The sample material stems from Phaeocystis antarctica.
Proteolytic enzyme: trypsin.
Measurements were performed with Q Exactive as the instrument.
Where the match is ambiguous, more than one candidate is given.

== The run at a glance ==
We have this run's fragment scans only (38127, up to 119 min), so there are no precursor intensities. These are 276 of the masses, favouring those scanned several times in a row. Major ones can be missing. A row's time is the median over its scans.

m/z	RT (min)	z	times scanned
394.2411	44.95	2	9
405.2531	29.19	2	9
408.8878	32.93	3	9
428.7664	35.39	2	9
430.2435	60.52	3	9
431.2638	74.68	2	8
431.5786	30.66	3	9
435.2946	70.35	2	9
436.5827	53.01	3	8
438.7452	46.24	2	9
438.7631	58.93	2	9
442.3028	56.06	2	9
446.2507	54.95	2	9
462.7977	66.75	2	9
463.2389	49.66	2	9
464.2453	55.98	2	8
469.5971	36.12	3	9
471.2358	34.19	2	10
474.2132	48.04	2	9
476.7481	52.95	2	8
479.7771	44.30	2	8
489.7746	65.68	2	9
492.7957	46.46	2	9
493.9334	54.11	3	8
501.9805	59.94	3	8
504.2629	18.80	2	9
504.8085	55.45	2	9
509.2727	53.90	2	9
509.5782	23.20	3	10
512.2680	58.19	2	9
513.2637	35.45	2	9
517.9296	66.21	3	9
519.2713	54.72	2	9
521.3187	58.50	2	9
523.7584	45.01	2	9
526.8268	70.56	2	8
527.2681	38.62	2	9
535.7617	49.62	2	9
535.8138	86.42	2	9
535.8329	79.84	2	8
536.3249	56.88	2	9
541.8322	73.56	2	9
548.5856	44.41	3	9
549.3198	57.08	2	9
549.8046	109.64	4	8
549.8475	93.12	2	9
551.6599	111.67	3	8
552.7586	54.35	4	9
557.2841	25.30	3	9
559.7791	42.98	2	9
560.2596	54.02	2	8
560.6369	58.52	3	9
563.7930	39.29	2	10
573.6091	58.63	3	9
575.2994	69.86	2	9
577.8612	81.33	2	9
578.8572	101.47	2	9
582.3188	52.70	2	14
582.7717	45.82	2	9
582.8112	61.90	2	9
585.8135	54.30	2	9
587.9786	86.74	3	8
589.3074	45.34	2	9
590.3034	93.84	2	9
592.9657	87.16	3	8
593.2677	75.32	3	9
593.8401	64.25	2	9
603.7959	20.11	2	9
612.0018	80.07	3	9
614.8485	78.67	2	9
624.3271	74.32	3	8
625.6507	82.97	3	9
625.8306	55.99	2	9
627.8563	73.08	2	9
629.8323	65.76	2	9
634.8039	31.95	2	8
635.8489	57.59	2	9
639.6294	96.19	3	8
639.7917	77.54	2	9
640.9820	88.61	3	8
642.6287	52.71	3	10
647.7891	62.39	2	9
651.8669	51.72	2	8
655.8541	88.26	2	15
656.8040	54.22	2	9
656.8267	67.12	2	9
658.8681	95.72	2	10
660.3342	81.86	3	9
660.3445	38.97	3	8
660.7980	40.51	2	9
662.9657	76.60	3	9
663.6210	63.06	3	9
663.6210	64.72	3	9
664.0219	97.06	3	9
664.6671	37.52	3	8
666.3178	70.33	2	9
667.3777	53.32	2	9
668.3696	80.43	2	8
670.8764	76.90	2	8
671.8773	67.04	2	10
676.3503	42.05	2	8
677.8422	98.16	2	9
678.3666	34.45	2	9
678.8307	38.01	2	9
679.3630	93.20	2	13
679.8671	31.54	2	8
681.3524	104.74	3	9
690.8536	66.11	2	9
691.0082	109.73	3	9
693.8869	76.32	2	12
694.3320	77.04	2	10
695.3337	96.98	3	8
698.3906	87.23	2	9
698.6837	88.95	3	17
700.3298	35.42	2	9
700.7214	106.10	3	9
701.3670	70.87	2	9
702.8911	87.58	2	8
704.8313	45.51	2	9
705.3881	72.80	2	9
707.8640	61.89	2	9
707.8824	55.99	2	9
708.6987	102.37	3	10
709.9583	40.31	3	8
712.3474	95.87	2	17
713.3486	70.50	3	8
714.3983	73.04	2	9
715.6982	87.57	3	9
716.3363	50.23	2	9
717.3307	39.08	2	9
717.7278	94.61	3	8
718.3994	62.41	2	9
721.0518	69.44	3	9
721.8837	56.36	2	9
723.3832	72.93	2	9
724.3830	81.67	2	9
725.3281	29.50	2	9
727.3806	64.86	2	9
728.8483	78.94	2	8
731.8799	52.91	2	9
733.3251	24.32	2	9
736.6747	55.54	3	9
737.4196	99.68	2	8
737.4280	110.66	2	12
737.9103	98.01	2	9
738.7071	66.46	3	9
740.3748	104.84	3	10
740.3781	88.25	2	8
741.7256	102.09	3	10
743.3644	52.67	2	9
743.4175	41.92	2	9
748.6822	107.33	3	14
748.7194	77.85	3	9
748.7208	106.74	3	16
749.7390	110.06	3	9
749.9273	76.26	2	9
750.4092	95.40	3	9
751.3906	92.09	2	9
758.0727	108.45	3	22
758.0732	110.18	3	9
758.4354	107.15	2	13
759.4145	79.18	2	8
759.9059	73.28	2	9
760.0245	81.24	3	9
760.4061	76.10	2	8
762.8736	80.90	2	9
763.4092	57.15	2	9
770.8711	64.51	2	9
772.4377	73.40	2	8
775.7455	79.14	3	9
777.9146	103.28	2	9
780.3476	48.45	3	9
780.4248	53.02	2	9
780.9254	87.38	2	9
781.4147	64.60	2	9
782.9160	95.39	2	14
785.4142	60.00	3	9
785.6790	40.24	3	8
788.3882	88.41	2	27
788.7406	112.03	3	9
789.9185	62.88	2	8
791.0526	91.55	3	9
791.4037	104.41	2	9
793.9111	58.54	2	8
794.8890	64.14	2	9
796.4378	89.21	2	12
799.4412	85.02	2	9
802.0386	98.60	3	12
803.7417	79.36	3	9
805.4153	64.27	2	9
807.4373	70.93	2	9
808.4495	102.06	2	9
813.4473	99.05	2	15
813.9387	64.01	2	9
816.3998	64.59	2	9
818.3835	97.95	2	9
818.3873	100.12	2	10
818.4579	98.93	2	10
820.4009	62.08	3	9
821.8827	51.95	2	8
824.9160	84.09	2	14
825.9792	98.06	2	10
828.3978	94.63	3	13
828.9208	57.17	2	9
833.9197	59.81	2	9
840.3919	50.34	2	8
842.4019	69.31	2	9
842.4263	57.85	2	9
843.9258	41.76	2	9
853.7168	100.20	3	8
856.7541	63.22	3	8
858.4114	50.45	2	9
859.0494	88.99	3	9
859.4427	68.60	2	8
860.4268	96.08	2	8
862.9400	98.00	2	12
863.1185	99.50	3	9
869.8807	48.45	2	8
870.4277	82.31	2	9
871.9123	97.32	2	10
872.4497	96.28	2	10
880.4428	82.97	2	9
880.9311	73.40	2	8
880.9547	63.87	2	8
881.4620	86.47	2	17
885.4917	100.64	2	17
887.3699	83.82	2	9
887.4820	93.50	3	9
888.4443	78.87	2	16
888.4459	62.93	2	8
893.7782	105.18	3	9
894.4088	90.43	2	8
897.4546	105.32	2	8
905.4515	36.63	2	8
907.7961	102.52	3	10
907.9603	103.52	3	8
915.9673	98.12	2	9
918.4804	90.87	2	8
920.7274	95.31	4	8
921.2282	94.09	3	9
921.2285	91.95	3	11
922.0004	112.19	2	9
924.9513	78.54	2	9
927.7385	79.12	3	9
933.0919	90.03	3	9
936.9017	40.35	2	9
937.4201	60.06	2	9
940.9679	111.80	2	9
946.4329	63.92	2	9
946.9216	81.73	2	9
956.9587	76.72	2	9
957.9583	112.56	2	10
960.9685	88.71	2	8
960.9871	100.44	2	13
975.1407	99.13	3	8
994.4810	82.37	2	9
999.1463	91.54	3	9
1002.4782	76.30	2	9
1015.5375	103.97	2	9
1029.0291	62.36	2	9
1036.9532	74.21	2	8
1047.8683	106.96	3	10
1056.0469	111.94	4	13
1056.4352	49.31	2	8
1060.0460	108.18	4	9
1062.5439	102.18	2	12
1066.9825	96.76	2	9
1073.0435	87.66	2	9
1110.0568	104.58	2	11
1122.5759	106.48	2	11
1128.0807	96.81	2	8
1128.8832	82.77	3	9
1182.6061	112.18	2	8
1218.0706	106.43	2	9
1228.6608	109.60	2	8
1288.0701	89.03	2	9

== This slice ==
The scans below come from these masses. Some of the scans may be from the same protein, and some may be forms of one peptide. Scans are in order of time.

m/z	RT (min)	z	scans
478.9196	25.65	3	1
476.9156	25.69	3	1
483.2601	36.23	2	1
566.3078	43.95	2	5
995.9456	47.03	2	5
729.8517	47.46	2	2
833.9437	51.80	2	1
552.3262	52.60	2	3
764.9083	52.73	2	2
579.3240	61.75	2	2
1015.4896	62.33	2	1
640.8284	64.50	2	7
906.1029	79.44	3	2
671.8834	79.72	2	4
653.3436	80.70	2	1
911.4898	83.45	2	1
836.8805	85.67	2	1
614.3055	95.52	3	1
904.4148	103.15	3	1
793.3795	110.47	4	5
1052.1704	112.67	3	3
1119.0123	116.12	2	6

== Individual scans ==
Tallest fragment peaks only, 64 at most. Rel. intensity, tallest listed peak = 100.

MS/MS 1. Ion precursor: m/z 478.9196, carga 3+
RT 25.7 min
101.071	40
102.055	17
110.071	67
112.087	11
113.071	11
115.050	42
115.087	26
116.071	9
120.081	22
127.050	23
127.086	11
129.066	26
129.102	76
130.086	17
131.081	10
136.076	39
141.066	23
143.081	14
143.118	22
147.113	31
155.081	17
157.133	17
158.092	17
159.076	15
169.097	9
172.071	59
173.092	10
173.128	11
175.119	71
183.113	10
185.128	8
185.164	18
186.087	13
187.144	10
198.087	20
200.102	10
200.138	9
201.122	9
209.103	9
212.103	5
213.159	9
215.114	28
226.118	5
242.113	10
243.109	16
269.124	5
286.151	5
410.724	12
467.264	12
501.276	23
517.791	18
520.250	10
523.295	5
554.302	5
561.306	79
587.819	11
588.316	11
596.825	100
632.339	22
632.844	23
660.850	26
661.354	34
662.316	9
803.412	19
Candidate: GGGAASTLYRPTQR
Probability: 99%
Alternative assignments: none
Source protein: 60S acidic ribosomal protein P1 (PANT1444_LOCUS2006, A0A7S0E2D2)
Assigned peaks: 101.071 [Q immonium], 112.087 [R-NH3 immonium], 115.050 [b2], 115.087 [internal AA-CO], 129.066 [internal GA], 131.081 [internal AS-CO], 136.076 [Y immonium], 141.066 [internal AS-H2O], 143.081 [internal AA], 158.092 [y1-NH3], 159.076 [internal AS], 172.071 [b3], 175.119 [y1], 186.087 [internal GGA], 200.102 [internal GAA], 215.114 [a4], 243.109 [b4], 286.151 [y2-NH3], 410.724 [y6++], 467.264 [y7++], 501.276 [y4], 517.791 [y8++], 561.306 [y9++], 587.819 [y10-H2O++], 588.316 [y10-NH3++], 596.825 [y10++], 632.339 [y11++], 632.844 [y11++ 13C], 660.850 [y12++], 661.354 [y12++ 13C], 803.412 [y6-NH3]

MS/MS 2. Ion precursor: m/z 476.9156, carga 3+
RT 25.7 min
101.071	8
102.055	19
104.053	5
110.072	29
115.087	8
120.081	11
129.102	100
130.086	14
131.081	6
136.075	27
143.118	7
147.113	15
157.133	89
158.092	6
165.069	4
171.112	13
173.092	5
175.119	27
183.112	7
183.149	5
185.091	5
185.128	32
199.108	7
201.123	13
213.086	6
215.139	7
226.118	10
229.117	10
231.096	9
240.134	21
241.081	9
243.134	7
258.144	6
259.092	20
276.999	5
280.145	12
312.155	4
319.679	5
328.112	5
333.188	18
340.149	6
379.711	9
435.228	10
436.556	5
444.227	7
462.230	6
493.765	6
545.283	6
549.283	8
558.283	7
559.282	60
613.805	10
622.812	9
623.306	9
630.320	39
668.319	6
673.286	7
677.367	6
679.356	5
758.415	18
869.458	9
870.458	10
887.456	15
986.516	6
Candidate: ALEEVEKAPEGTR
Probability: 99%
Alternative assignments: none
Source protein: Prefoldin subunit 5 (PANT1444_LOCUS9284, A0A7S0EKD7)
Assigned peaks: 102.055 [E immonium], 157.133 [a2], 158.092 [y1-NH3], 175.119 [y1], 185.128 [b2], 201.123 [internal EV-CO], 215.139 [internal LE-CO], 229.117 [internal EV], 231.096 [internal EE-CO], 240.134 [internal EK-H2O], 241.081 [internal EE-H2O], 243.134 [internal LE], 258.144 [internal EK], 259.092 [internal EE], 280.145 [y5++], 333.188 [y3], 379.711 [y7++], 435.228 [y8-H2O++], 462.230 [y4], 493.765 [y9++], 549.283 [y10-H2O++], 558.283 [y10++], 559.282 [y5], 613.805 [y11-H2O++], 622.812 [y11++], 630.320 [y6], 679.356 [y12++], 758.415 [y7], 870.458 [b8], 887.456 [y8], 986.516 [y9]

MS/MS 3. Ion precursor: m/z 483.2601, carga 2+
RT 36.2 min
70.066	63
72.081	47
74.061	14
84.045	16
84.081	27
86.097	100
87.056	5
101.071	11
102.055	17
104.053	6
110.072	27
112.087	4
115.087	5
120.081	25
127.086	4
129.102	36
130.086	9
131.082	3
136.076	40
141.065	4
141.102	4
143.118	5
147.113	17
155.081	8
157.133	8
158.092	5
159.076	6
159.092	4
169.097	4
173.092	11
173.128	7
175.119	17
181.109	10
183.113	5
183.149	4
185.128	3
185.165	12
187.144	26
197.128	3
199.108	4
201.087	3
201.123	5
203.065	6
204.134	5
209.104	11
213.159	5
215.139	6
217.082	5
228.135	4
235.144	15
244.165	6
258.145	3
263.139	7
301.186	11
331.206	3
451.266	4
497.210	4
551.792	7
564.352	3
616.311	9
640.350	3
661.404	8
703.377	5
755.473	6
Candidate: YVLMASPGK
Probability: 95%
Alternative assignments: none
Source protein: Adenylyl-sulfate kinase (PANT1444_LOCUS11731, A0A7S0HQZ9)
Assigned peaks: 70.066 [P immonium], 72.081 [V immonium], 84.081 [K-NH3 immonium], 86.097 [L/I immonium], 104.053 [M immonium], 127.086 [internal PG-CO], 129.102 [y1-H2O], 130.086 [y1-NH3], 131.082 [internal AS-CO], 136.076 [Y immonium], 141.065 [internal AS-H2O], 147.113 [y1], 155.081 [internal PG], 159.076 [internal AS], 185.165 [internal VL-CO], 204.134 [y2], 213.159 [internal VL], 235.144 [a2], 263.139 [b2], 301.186 [y3], 703.377 [y7]

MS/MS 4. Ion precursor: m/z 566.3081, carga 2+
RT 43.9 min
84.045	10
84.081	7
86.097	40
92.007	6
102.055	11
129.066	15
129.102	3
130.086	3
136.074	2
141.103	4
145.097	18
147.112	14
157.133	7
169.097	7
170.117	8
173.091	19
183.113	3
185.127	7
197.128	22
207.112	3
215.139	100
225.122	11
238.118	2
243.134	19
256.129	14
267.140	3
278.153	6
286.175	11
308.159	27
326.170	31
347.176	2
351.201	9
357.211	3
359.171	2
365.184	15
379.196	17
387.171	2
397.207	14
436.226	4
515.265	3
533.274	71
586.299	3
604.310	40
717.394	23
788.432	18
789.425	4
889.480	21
Candidate: EITALAPASMK
Probability: 99%
Alternative assignments: none
Source protein: Actin (PANT1444_LOCUS18605, A0A6T7U5C1)
Assigned peaks: 84.045 [E-H2O immonium], 84.081 [K-NH3 immonium], 86.097 [L/I immonium], 102.055 [a1], 129.102 [y1-H2O], 130.086 [y1-NH3], 141.103 [internal AP-CO], 145.097 [internal TA-CO], 147.112 [y1], 157.133 [internal AL-CO], 169.097 [internal AP], 173.091 [internal TA], 185.127 [internal AL], 215.139 [a2], 225.122 [b2-H2O], 238.118 [internal PAS-H2O], 243.134 [b2], 256.129 [internal PAS], 267.140 [y5++], 278.153 [y2], 286.175 [internal ITA], 326.170 [b3-H2O], 347.176 [y3-H2O], 357.211 [internal TALA], 365.184 [y3], 387.171 [internal PASM], 397.207 [b4-H2O], 436.226 [y4], 515.265 [y5-H2O], 533.274 [y5], 586.299 [y6-H2O], 604.310 [y6], 717.394 [y7], 788.432 [y8], 889.480 [y9]

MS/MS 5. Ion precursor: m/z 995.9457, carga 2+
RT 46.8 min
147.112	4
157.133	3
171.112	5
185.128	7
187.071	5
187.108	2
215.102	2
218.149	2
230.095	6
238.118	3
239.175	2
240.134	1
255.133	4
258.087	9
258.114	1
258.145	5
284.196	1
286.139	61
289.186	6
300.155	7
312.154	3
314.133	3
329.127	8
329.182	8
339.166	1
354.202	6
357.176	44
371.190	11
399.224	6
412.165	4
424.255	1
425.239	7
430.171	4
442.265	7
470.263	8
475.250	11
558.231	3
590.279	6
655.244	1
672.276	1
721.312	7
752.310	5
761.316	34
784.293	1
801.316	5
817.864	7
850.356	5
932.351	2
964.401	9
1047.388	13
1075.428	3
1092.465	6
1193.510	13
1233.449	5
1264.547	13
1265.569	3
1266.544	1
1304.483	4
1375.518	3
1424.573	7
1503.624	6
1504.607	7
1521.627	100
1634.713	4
Candidate: unknown

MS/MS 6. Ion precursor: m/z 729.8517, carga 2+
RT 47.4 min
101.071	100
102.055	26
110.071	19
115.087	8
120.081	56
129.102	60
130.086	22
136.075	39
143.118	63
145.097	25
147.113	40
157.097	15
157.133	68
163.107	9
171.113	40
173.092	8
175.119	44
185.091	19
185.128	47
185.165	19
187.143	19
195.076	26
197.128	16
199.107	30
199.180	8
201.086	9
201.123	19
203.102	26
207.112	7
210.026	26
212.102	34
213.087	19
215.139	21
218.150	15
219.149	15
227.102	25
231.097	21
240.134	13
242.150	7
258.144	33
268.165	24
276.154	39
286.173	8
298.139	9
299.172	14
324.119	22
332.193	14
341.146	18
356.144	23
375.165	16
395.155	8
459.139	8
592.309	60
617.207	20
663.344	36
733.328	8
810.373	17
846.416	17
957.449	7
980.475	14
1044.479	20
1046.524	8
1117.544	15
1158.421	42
Candidate: ALTESFM[+15.9949]APYNAK
Probability: 99%
Alternative assignments: none
Source protein: NAD(P)-binding domain-containing protein (PANT1444_LOCUS4143, A0A7S0E5F8)
Assigned peaks: 102.055 [E immonium], 120.081 [F immonium], 129.102 [y1-H2O], 130.086 [y1-NH3], 136.075 [Y immonium], 147.113 [y1], 157.133 [a2], 185.128 [b2], 201.123 [y2-NH3], 218.150 [y2], 268.165 [b3-H2O], 286.173 [b3], 332.193 [y3], 375.165 [internal PYN], 592.309 [y5], 663.344 [y6], 810.373 [y7], 957.449 [y8], 1044.479 [y9]

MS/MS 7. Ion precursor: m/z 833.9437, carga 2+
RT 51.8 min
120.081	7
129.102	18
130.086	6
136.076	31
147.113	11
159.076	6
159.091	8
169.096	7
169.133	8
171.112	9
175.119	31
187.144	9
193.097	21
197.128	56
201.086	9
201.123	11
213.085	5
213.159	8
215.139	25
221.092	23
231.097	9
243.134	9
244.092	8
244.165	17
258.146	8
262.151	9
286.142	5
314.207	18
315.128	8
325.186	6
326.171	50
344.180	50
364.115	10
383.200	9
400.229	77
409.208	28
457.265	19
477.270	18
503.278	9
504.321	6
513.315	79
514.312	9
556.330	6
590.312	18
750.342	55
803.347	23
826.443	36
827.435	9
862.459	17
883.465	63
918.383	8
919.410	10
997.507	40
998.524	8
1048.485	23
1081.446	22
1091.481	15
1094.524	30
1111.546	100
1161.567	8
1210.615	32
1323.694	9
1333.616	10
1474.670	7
Candidate: LTELVNNGPTDLPGAR
Probability: 99%
Alternative assignments: none
Source protein: DNA-directed RNA polymerase subunit (PANT1444_LOCUS16031, A0A7S0F3Y5)
Assigned peaks: 175.119 [y1], 187.144 [a2], 197.128 [b2-H2O], 213.085 [internal TE-H2O], 213.159 [internal LV], 215.139 [b2], 231.097 [internal TE], 243.134 [internal EL], 326.171 [b3-H2O], 344.180 [b3], 383.200 [y4-NH3], 400.229 [y4], 457.265 [b4], 513.315 [y5], 556.330 [b5], 826.443 [y8], 883.465 [y9], 997.507 [y10], 1094.524 [y11-NH3], 1111.546 [y11], 1210.615 [y12], 1323.694 [y13]

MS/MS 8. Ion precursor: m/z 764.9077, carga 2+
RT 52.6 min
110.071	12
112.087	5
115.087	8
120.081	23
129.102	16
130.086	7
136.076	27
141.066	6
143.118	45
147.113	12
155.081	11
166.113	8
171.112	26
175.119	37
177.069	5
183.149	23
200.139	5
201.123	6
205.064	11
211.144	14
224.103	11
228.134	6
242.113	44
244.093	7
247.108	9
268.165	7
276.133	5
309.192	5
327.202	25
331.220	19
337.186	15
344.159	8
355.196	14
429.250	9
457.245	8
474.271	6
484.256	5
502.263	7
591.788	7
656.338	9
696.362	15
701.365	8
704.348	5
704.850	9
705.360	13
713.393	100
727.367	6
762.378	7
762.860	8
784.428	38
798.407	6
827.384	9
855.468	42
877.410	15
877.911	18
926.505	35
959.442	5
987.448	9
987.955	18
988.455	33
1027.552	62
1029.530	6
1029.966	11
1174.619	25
Candidate: SGPLFTAAAPPSSAVR
Probability: 99%
Alternative assignments: none
Source protein: Next to BRCA1 central domain-containing protein (PANT1444_LOCUS18844, A0A7S0I0G2)
Assigned peaks: 112.087 [R-NH3 immonium], 120.081 [F immonium], 143.118 [internal AV-CO], 155.081 [internal GP], 171.112 [internal AV], 175.119 [y1], 183.149 [internal PL-CO], 211.144 [internal PL], 224.103 [b3-H2O], 242.113 [b3], 268.165 [internal GPL], 327.202 [a4], 337.186 [b4-H2O], 355.196 [b4], 474.271 [a5], 484.256 [b5-H2O], 502.263 [b5], 656.338 [b7-H2O], 696.362 [y7-NH3], 713.393 [y7], 784.428 [y8], 798.407 [b9-H2O], 855.468 [y9], 926.505 [y10], 1027.552 [y11], 1174.619 [y12]

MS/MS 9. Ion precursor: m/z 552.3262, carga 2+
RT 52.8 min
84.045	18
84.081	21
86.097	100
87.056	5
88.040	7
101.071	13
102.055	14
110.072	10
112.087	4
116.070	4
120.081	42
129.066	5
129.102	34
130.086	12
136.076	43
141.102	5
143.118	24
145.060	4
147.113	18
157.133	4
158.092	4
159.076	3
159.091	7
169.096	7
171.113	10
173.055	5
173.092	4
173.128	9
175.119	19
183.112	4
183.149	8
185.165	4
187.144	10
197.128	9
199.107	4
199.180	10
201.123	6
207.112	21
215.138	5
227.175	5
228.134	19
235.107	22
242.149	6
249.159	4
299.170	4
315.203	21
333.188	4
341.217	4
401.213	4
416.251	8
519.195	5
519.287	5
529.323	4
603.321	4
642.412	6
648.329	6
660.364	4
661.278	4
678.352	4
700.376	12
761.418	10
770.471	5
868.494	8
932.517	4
Candidate: YAVQLLTPAK
Probability: 99%
Alternative assignments: none
Source protein: RuvB-like helicase (PANT1444_LOCUS12995, A0A7S0HSJ1)
Assigned peaks: 84.045 [Q-NH3 immonium], 84.081 [K-NH3 immonium], 86.097 [L/I immonium], 101.071 [Q immonium], 129.102 [y1-H2O], 130.086 [y1-NH3], 136.076 [Y immonium], 147.113 [y1], 201.123 [y2-NH3], 207.112 [a2], 235.107 [b2], 299.170 [internal AVQ], 315.203 [y3], 341.217 [internal VQL], 416.251 [y4], 642.412 [y6], 770.471 [y7], 868.494 [b8-H2O]

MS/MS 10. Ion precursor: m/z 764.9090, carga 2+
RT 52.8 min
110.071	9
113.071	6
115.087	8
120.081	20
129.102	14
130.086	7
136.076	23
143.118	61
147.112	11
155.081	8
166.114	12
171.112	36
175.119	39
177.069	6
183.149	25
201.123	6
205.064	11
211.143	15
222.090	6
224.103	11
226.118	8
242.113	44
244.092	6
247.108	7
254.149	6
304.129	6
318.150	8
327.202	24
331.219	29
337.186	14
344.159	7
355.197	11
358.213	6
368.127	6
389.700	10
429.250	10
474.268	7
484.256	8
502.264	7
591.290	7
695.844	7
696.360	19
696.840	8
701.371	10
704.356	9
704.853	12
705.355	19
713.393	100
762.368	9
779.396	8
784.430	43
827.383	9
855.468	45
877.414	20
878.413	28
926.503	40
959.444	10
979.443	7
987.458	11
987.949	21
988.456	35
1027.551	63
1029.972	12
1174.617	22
Same precursor as scan 8 and at about the same time. Shared peaks include scan 8's b5, y1, y7, y8, y9, y10, y11 and y12.
Candidate: SGPLFTAAAPPSSAVR
Probability: 99%
Alternative assignments: none
Source protein: Next to BRCA1 central domain-containing protein (PANT1444_LOCUS18844, A0A7S0I0G2)
Assigned peaks: 120.081 [F immonium], 143.118 [internal AV-CO], 155.081 [internal GP], 171.112 [internal AV], 175.119 [y1], 183.149 [internal PL-CO], 211.143 [internal PL], 224.103 [b3-H2O], 242.113 [b3], 327.202 [a4], 337.186 [b4-H2O], 355.197 [b4], 358.213 [internal PLF], 474.268 [a5], 484.256 [b5-H2O], 502.264 [b5], 696.360 [y7-NH3], 713.393 [y7], 784.430 [y8], 855.468 [y9], 926.503 [y10], 1027.551 [y11], 1174.617 [y12]

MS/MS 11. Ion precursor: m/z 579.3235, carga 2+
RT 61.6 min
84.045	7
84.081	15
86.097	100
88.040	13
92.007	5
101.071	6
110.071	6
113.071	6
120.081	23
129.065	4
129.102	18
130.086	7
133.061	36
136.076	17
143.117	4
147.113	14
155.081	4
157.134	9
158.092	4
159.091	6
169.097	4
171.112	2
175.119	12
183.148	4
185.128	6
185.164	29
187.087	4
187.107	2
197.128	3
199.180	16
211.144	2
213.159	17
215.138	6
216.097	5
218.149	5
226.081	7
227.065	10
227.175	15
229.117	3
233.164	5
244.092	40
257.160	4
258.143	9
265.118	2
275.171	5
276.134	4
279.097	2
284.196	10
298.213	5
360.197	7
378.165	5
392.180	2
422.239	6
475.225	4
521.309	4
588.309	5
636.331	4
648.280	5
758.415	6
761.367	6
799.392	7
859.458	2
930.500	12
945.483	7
Candidate: VLALLDDAEAK
Probability: 99%
Alternative assignments: none
Source protein: NAD(P)-binding domain-containing protein (PANT1444_LOCUS4143, A0A7S0E5F8)
Assigned peaks: 84.045 [E-H2O immonium], 84.081 [K-NH3 immonium], 86.097 [L/I immonium], 88.040 [D immonium], 129.102 [y1-H2O], 130.086 [y1-NH3], 147.113 [y1], 185.164 [a2], 213.159 [b2], 218.149 [y2], 284.196 [b3], 298.213 [internal LAL], 648.280 [y6], 761.367 [y7], 945.483 [y9]
Probably co-isolated: DQIYDVFQK (2+, m/z 578.29): 244.092 [b2], 275.171 [y2], 422.239 [y3], 521.309 [y4], 636.331 [y5], 799.392 [y6]

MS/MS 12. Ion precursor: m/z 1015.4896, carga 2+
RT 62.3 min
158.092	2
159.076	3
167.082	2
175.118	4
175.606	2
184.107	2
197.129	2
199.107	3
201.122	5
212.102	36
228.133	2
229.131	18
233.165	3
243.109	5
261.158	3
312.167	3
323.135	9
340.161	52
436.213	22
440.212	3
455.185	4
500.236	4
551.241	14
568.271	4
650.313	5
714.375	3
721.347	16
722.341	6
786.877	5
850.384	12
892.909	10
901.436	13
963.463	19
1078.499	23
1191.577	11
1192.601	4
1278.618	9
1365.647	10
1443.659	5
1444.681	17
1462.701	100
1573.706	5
Candidate: DLPNQPSSLDLEAVDSSSR
Probability: 99%
Alternative assignments: none
Source protein: Formin FH3 domain-containing protein (PANT1444_LOCUS20720, A0A7S0I508)
Assigned peaks: 158.092 [y1-NH3], 175.118 [y1], 184.107 [internal PN-CO], 201.122 [a2], 212.102 [internal PN], 243.109 [internal NQ], 340.161 [internal PNQ], 436.213 [y4], 440.212 [b4], 500.236 [internal PSSLD], 551.241 [y5], 568.271 [b5], 650.313 [y6], 721.347 [y7], 786.877 [y15-H2O++], 850.384 [y8], 892.909 [y17-NH3++], 901.436 [y17++], 963.463 [y9], 1078.499 [y10], 1191.577 [y11], 1278.618 [y12], 1365.647 [y13], 1444.681 [y14-H2O], 1462.701 [y14], 1573.706 [y15-NH3]

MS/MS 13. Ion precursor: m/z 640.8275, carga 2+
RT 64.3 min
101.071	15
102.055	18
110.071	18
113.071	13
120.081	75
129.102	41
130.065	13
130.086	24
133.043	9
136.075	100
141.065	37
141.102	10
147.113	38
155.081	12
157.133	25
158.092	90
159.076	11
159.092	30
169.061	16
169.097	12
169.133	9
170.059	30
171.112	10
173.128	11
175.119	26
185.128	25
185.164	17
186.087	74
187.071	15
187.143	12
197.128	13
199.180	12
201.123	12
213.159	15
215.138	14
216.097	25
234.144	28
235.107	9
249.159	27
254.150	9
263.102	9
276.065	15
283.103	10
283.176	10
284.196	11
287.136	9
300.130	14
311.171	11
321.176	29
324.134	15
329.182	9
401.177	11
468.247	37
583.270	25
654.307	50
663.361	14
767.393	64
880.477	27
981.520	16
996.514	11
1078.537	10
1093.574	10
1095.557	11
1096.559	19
Candidate: LAASFVSDLSDR
Probability: 45%
Alternative assignments: none
Source protein: Next to BRCA1 central domain-containing protein (PANT1444_LOCUS18844, A0A7S0I0G2), if the peptide is right
Assigned peaks: 120.081 [F immonium], 157.133 [a2], 158.092 [y1-NH3], 175.119 [y1], 185.128 [b2], 1078.537 [y10-H2O]

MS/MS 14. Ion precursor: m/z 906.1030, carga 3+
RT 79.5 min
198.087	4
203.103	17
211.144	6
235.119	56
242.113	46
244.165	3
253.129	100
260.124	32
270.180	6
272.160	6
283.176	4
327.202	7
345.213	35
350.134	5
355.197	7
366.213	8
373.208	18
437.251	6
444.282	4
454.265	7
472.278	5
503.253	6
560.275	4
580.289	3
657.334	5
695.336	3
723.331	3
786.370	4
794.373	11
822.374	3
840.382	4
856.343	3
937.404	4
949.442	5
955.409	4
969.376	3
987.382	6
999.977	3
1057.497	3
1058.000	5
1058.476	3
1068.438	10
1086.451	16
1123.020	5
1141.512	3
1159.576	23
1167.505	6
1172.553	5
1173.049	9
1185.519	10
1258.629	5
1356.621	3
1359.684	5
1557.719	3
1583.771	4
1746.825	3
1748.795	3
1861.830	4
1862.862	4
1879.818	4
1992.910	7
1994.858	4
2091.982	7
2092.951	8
Candidate: TTGIVMDSGDGVSHTVPIYEGYALPH
Probability: 99%
Alternative assignments: none
Source protein: Actin (PANT1444_LOCUS18605, A0A6T7U5C1)
Assigned peaks: 203.103 [b2], 211.144 [internal PI], 235.119 [y2-H2O], 242.113 [b3-H2O], 253.129 [y2], 260.124 [b3], 270.180 [internal GIV], 272.160 [internal TGI], 345.213 [a4], 350.134 [internal YEG], 355.197 [b4-H2O], 366.213 [y3], 373.208 [b4], 437.251 [y4], 444.282 [a5], 454.265 [b5-H2O], 472.278 [b5], 503.253 [internal PIYE], 580.289 [y10++], 657.334 [y6], 723.331 [internal PIYEGY], 786.370 [y7], 949.442 [y8], 999.977 [y19++], 1057.497 [y20++], 1058.000 [y20++ 13C], 1123.020 [y21++], 1159.576 [y10], 1172.553 [y22++], 1173.049 [y22++ 13C], 1258.629 [y11], 1359.684 [y12], 1557.719 [b16], 1583.771 [y14]

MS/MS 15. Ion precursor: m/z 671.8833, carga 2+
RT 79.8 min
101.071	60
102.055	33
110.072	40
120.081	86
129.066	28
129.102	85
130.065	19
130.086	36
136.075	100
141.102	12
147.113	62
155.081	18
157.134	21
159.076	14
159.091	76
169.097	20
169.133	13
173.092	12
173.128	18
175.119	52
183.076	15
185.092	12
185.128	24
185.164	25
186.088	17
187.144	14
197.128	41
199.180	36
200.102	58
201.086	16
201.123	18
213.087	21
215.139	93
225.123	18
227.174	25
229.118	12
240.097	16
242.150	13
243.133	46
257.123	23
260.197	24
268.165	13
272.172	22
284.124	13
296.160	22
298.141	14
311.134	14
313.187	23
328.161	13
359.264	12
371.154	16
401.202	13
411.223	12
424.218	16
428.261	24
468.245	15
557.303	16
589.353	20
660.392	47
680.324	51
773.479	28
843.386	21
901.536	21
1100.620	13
Candidate: ELAQQIATEVLK
Probability: 99%
Alternative assignments: none
Source protein: RNA helicase (PANT1444_LOCUS10079, A0A7S0ELH3)
Assigned peaks: 101.071 [Q immonium], 102.055 [a1], 129.102 [y1-H2O], 130.086 [y1-NH3], 147.113 [y1], 215.139 [a2], 225.123 [b2-H2O], 243.133 [b2], 260.197 [y2], 296.160 [b3-H2O], 313.187 [internal LAQ], 328.161 [internal AQQ], 359.264 [y3], 401.202 [internal ATEV], 424.218 [b4-H2O], 589.353 [y5], 660.392 [y6], 773.479 [y7], 901.536 [y8], 1100.620 [y10]

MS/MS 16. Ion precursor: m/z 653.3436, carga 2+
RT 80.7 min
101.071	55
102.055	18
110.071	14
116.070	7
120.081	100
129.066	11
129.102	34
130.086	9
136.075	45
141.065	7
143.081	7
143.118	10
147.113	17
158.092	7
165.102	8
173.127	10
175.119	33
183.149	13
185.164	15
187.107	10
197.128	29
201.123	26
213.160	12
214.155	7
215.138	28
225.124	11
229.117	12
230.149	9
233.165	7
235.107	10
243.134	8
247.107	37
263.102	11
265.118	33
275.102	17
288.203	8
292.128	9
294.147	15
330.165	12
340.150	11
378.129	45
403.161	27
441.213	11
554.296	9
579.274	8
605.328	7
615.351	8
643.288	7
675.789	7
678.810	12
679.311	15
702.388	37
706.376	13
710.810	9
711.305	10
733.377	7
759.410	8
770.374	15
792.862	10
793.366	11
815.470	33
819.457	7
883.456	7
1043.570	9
Candidate: FDDILSNVINR
Probability: 99%
Alternative assignments: none
Source protein: NAD(P)-binding domain-containing protein (PANT1444_LOCUS4143, A0A7S0E5F8)
Assigned peaks: 120.081 [F immonium], 158.092 [y1-NH3], 175.119 [y1], 235.107 [a2], 263.102 [b2], 378.129 [b3], 615.351 [y5], 702.388 [y6], 815.470 [y7]
Probably co-isolated: EYQITDLFM[+15.9949]K (2+, m/z 652.32): 147.113 [y1], 294.147 [y2], 441.213 [y3], 554.296 [y4], 770.374 [y6], 883.456 [y7]

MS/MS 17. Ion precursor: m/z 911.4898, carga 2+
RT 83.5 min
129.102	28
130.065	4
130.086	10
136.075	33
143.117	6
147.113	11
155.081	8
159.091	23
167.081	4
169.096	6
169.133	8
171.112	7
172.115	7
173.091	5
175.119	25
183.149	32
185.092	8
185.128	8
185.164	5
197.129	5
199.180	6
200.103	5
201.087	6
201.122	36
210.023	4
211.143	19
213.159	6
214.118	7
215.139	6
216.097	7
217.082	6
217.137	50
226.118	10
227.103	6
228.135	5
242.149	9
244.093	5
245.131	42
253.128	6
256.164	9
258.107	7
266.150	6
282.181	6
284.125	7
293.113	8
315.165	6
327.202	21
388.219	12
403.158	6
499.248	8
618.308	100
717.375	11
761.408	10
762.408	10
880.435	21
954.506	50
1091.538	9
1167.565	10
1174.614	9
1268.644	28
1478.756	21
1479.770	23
Candidate: MLVPITSSLYVPGETSK
Probability: 90%
Alternative assignments: none
Source protein: Prefoldin subunit 5 (PANT1444_LOCUS9284, A0A7S0EKD7)
Assigned peaks: 129.102 [y1-H2O], 130.086 [y1-NH3], 136.075 [Y immonium], 147.113 [y1], 217.137 [a2], 245.131 [b2], 284.125 [internal PGE], 618.308 [y6], 717.375 [y7], 880.435 [y8], 1268.644 [y12], 1478.756 [y14], 1479.770 [y14 13C]

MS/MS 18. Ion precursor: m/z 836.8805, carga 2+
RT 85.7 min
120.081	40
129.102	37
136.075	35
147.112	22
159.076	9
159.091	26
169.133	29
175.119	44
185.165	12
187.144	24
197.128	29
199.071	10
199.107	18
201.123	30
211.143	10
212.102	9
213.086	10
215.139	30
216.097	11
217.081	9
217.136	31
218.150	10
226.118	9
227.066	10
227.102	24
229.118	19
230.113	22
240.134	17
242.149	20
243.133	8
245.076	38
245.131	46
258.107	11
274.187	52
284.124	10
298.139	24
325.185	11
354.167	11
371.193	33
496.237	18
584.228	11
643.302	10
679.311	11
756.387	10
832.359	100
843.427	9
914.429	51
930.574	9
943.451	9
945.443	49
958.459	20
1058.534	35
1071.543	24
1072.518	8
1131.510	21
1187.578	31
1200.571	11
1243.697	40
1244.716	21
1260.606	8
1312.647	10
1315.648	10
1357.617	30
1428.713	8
Candidate: EDVEEIDSLFYDAK
Probability: 99%
Alternative assignments: none
Source protein: RuvB-like helicase (PANT1444_LOCUS12995, A0A7S0HSJ1)
Assigned peaks: 120.081 [F immonium], 129.102 [y1-H2O], 136.075 [Y immonium], 147.112 [y1], 201.123 [y2-NH3], 217.081 [a2], 218.150 [y2], 227.066 [b2-H2O], 245.076 [b2], 496.237 [y4], 584.228 [b5-H2O], 643.302 [y5], 756.387 [y6], 843.427 [y7], 958.459 [y8], 1071.543 [y9], 1200.571 [y10], 1428.713 [y12]

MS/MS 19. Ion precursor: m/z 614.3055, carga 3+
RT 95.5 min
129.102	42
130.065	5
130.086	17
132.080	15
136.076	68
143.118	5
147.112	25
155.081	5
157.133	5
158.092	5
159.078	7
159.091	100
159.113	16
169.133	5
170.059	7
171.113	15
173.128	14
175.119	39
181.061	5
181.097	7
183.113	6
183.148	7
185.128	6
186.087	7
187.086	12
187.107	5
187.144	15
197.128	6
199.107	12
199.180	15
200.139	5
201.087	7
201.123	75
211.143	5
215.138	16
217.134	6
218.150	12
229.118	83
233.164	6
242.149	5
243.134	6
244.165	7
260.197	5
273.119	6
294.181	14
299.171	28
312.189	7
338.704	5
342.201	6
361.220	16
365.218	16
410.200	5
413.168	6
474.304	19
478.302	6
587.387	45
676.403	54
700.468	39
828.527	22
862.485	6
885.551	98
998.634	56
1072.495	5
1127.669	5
Candidate: ASNIETEAYWPTLFAK
Probability: 90%
Alternative assignments: none
Source protein: 60S acidic ribosomal protein P1 (PANT1444_LOCUS2006, A0A7S0E2D2)
Assigned peaks: 129.102 [y1-H2O], 130.086 [y1-NH3], 136.076 [Y immonium], 147.112 [y1], 159.078 [b2], 159.091 [W immonium], 183.113 [y3++], 200.139 [y2-H2O], 201.123 [y2-NH3], 218.150 [y2], 273.119 [b3], 294.181 [internal PTL-H2O], 312.189 [internal PTL], 338.704 [y6++], 365.218 [y3], 478.302 [y4], 676.403 [y6], 862.485 [y7]

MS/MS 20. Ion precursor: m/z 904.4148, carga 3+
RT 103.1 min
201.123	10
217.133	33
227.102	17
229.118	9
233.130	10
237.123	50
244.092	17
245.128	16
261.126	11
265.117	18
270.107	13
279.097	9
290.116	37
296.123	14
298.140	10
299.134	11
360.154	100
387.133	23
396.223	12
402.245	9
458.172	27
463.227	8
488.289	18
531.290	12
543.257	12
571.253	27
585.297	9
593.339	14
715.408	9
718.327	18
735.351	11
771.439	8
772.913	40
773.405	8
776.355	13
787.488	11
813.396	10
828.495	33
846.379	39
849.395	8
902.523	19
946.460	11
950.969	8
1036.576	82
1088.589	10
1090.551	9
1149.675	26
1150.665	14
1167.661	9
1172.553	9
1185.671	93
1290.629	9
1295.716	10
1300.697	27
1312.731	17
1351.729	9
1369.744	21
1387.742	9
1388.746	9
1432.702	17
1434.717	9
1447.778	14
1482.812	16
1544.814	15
Candidate: C[+57.0215]PEALFQPSFLGM[+15.9949]EAAGIHELTYN
Probability: 90%
Alternative assignments: none
Source protein: Actin (PANT1444_LOCUS18605, A0A6T7U5C1)
Assigned peaks: 279.097 [y2-NH3], 296.123 [y2], 387.133 [b3], 458.172 [b4], 543.257 [a5], 571.253 [b5], 718.327 [b6], 776.355 [y6], 846.379 [b7], 946.460 [y8]

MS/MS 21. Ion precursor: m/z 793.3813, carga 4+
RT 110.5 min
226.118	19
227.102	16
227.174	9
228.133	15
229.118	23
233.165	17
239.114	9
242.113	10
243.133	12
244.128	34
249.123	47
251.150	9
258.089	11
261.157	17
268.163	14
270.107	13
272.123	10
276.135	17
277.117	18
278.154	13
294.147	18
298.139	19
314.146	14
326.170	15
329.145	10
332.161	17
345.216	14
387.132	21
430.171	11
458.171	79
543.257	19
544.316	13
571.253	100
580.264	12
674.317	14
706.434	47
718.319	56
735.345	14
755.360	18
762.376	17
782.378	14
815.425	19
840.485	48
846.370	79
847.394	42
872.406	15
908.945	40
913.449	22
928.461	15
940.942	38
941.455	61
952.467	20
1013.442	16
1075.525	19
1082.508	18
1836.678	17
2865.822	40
Against scan 20, the neutral mass is about 459.27 Da heavier. The peaks in common include that scan's b3, b4, b5, b6 and b7.
Candidate: C[+57.0215]PEALFQPSFLGMEAAGIHELTYNSIM[+15.9949]K
Probability: 85%
Alternative assignments: none
Source protein: Actin (PANT1444_LOCUS18605, A0A6T7U5C1)
Assigned peaks: 258.089 [b2], 272.123 [internal EAA], 276.135 [y2-H2O], 277.117 [y2-NH3], 294.147 [y2], 298.139 [internal PEA], 314.146 [internal PSF-H2O], 329.145 [internal EAAG], 332.161 [internal PSF], 387.132 [b3], 430.171 [a4], 458.171 [b4], 543.257 [a5], 571.253 [b5], 718.319 [b6], 846.370 [b7], 872.406 [y7], 908.945 [y17-CH4SO++], 940.942 [y17++], 1013.442 [b9-NH3]

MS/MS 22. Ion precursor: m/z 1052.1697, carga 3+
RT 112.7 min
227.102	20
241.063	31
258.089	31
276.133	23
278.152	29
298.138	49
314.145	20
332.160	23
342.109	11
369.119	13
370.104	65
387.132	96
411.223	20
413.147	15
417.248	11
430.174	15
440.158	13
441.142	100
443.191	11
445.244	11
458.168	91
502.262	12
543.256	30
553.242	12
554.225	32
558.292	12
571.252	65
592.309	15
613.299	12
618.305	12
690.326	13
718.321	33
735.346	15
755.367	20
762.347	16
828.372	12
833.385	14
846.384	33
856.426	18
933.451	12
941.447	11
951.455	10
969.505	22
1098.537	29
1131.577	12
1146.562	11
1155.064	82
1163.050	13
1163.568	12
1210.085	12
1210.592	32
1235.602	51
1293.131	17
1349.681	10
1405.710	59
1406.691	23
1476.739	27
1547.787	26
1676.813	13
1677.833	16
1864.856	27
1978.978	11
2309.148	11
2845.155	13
Relative to scan 21, the neutral mass is about 16.01 Da lighter. Recurring here: that scan's b2, b3, b4, b5, b6 and b7.
Candidate: C[+57.0215]PEALFQPSFLGMEAAGIHELTYNSIMK
Probability: 99%
Alternative assignments: none
Source protein: Actin (PANT1444_LOCUS18605, A0A6T7U5C1)
Assigned peaks: 227.102 [internal PE], 258.089 [b2], 276.133 [internal FQ], 278.152 [y2], 298.138 [internal PEA], 332.160 [internal PSF], 369.119 [b3-H2O], 387.132 [b3], 411.223 [internal PEAL], 430.174 [a4], 440.158 [b4-H2O], 445.244 [internal PSFL], 458.168 [b4], 502.262 [internal PSFLG], 543.256 [a5], 553.242 [b5-H2O], 558.292 [internal PEALF], 571.252 [b5], 592.309 [y5], 618.305 [y10++], 690.326 [a6], 718.321 [b6], 755.367 [y6], 828.372 [b7-H2O], 846.384 [b7], 856.426 [y7], 969.505 [y8], 1098.537 [y9], 1146.562 [y21-NH3++], 1155.064 [y21++], 1210.085 [y22-H2O++], 1210.592 [y22-NH3++], 1235.602 [y10], 1405.710 [y12], 1476.739 [y13], 1547.787 [y14], 1676.813 [y15]

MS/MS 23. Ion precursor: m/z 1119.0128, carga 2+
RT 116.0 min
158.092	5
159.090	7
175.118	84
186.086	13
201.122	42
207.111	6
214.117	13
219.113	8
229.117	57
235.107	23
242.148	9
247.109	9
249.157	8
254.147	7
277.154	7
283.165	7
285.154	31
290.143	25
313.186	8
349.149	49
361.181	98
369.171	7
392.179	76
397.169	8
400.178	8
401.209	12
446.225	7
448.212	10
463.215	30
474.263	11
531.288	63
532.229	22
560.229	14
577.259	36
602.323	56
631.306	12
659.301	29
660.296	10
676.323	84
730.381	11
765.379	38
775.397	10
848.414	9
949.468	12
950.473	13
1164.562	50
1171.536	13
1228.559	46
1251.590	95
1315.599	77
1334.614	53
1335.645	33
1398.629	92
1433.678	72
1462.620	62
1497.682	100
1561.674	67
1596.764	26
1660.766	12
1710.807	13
Candidate: DLYANVVM[+15.9949]SGGTTM[+15.9949]YAGIADR
Probability: 99%
Alternative assignments: none
Source protein: Actin (PANT1444_LOCUS18605, A0A6T7U5C1)
Assigned peaks: 158.092 [y1-NH3], 175.118 [y1], 186.086 [internal AN], 201.122 [a2], 207.111 [internal YA-CO], 214.117 [internal NV], 219.113 [internal VM[+15.9949]-CO], 229.117 [b2], 235.107 [internal YA], 242.148 [internal AGI], 247.109 [internal VM[+15.9949]], 249.157 [internal LY-CO], 277.154 [internal LY], 285.154 [internal ANV], 290.143 [y2], 313.186 [internal NVV], 349.149 [internal YAN], 361.181 [y3], 392.179 [b3], 463.215 [b4], 474.263 [y4], 531.288 [y5], 560.229 [b5-NH3], 577.259 [b5], 602.323 [y6], 659.301 [b6-NH3], 676.323 [b6], 765.379 [y7], 775.397 [b7], 949.468 [y9-CH4SO], 950.473 [y9-CH4SO 13C], 1164.562 [y12-CH4SO], 1171.536 [y11], 1228.559 [y12], 1251.590 [y13-CH4SO], 1315.599 [y13], 1398.629 [y14-CH4SO], 1462.620 [y14], 1561.674 [y15], 1596.764 [y16-CH4SO], 1660.766 [y16], 1710.807 [y17-CH4SO]

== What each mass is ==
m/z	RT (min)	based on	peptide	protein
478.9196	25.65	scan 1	GGGAASTLYRPTQR	60S acidic ribosomal protein P1 (A0A7S0E2D2)
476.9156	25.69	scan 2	ALEEVEKAPEGTR	Prefoldin subunit 5 (A0A7S0EKD7)
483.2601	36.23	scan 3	YVLMASPGK	Adenylyl-sulfate kinase (A0A7S0HQZ9)
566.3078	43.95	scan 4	EITALAPASMK	Actin (A0A6T7U5C1)
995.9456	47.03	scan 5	unassigned	-
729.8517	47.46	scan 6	ALTESFM[+15.9949]APYNAK	NAD(P)-binding domain-containing protein (A0A7S0E5F8)
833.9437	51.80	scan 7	LTELVNNGPTDLPGAR	DNA-directed RNA polymerase subunit (A0A7S0F3Y5)
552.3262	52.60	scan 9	YAVQLLTPAK	RuvB-like helicase (A0A7S0HSJ1)
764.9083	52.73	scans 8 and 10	SGPLFTAAAPPSSAVR	Next to BRCA1 central domain-containing protein (A0A7S0I0G2)
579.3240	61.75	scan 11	VLALLDDAEAK	NAD(P)-binding domain-containing protein (A0A7S0E5F8)
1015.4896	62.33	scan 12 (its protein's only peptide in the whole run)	DLPNQPSSLDLEAVDSSSR	Formin FH3 domain-containing protein (A0A7S0I508) (rests on one peptide)
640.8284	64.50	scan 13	LAASFVSDLSDR (only a guess)	Next to BRCA1 central domain-containing protein (A0A7S0I0G2), if the peptide is right
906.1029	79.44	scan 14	TTGIVMDSGDGVSHTVPIYEGYALPH	Actin (A0A6T7U5C1)
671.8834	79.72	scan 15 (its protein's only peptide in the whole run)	ELAQQIATEVLK	RNA helicase (A0A7S0ELH3) (rests on one peptide)
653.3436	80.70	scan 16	FDDILSNVINR	NAD(P)-binding domain-containing protein (A0A7S0E5F8)
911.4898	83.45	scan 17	MLVPITSSLYVPGETSK	Prefoldin subunit 5 (A0A7S0EKD7)
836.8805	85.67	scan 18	EDVEEIDSLFYDAK	RuvB-like helicase (A0A7S0HSJ1)
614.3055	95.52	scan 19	ASNIETEAYWPTLFAK	60S acidic ribosomal protein P1 (A0A7S0E2D2)
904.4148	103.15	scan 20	C[+57.0215]PEALFQPSFLGM[+15.9949]EAAGIHELTYN	Actin (A0A6T7U5C1)
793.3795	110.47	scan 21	C[+57.0215]PEALFQPSFLGMEAAGIHELTYNSIM[+15.9949]K	Actin (A0A6T7U5C1)
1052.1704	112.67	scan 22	C[+57.0215]PEALFQPSFLGMEAAGIHELTYNSIMK	Actin (A0A6T7U5C1)
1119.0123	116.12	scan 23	DLYANVVM[+15.9949]SGGTTM[+15.9949]YAGIADR	Actin (A0A6T7U5C1)

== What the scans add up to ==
- Scans 1 and 19: 2 peptides of 60S acidic ribosomal protein P1 (PANT1444_LOCUS2006, A0A7S0E2D2). These scans cover residues 60-75 and 230-243 of its 350 residues.
- Scans 2 and 17: 2 peptides of Prefoldin subunit 5 (PANT1444_LOCUS9284, A0A7S0EKD7). These scans cover residues 50-79 of its 152 residues.
- Scans 4, 14, 20, 21, 22 and 23: 5 peptides of Actin (PANT1444_LOCUS18605, A0A6T7U5C1). These scans cover residues 149-174, 258-285, 293-313 and 317-327 of its 333 residues.
- Scans 6, 11 and 16: 3 peptides of NAD(P)-binding domain-containing protein (PANT1444_LOCUS4143, A0A7S0E5F8). These scans cover residues 614-626, 649-659 and 1183-1193 of its 1229 residues.
- Scans 9 and 18: 2 peptides of RuvB-like helicase (PANT1444_LOCUS12995, A0A7S0HSJ1). These scans cover residues 124-133 and 147-160 of its 175 residues.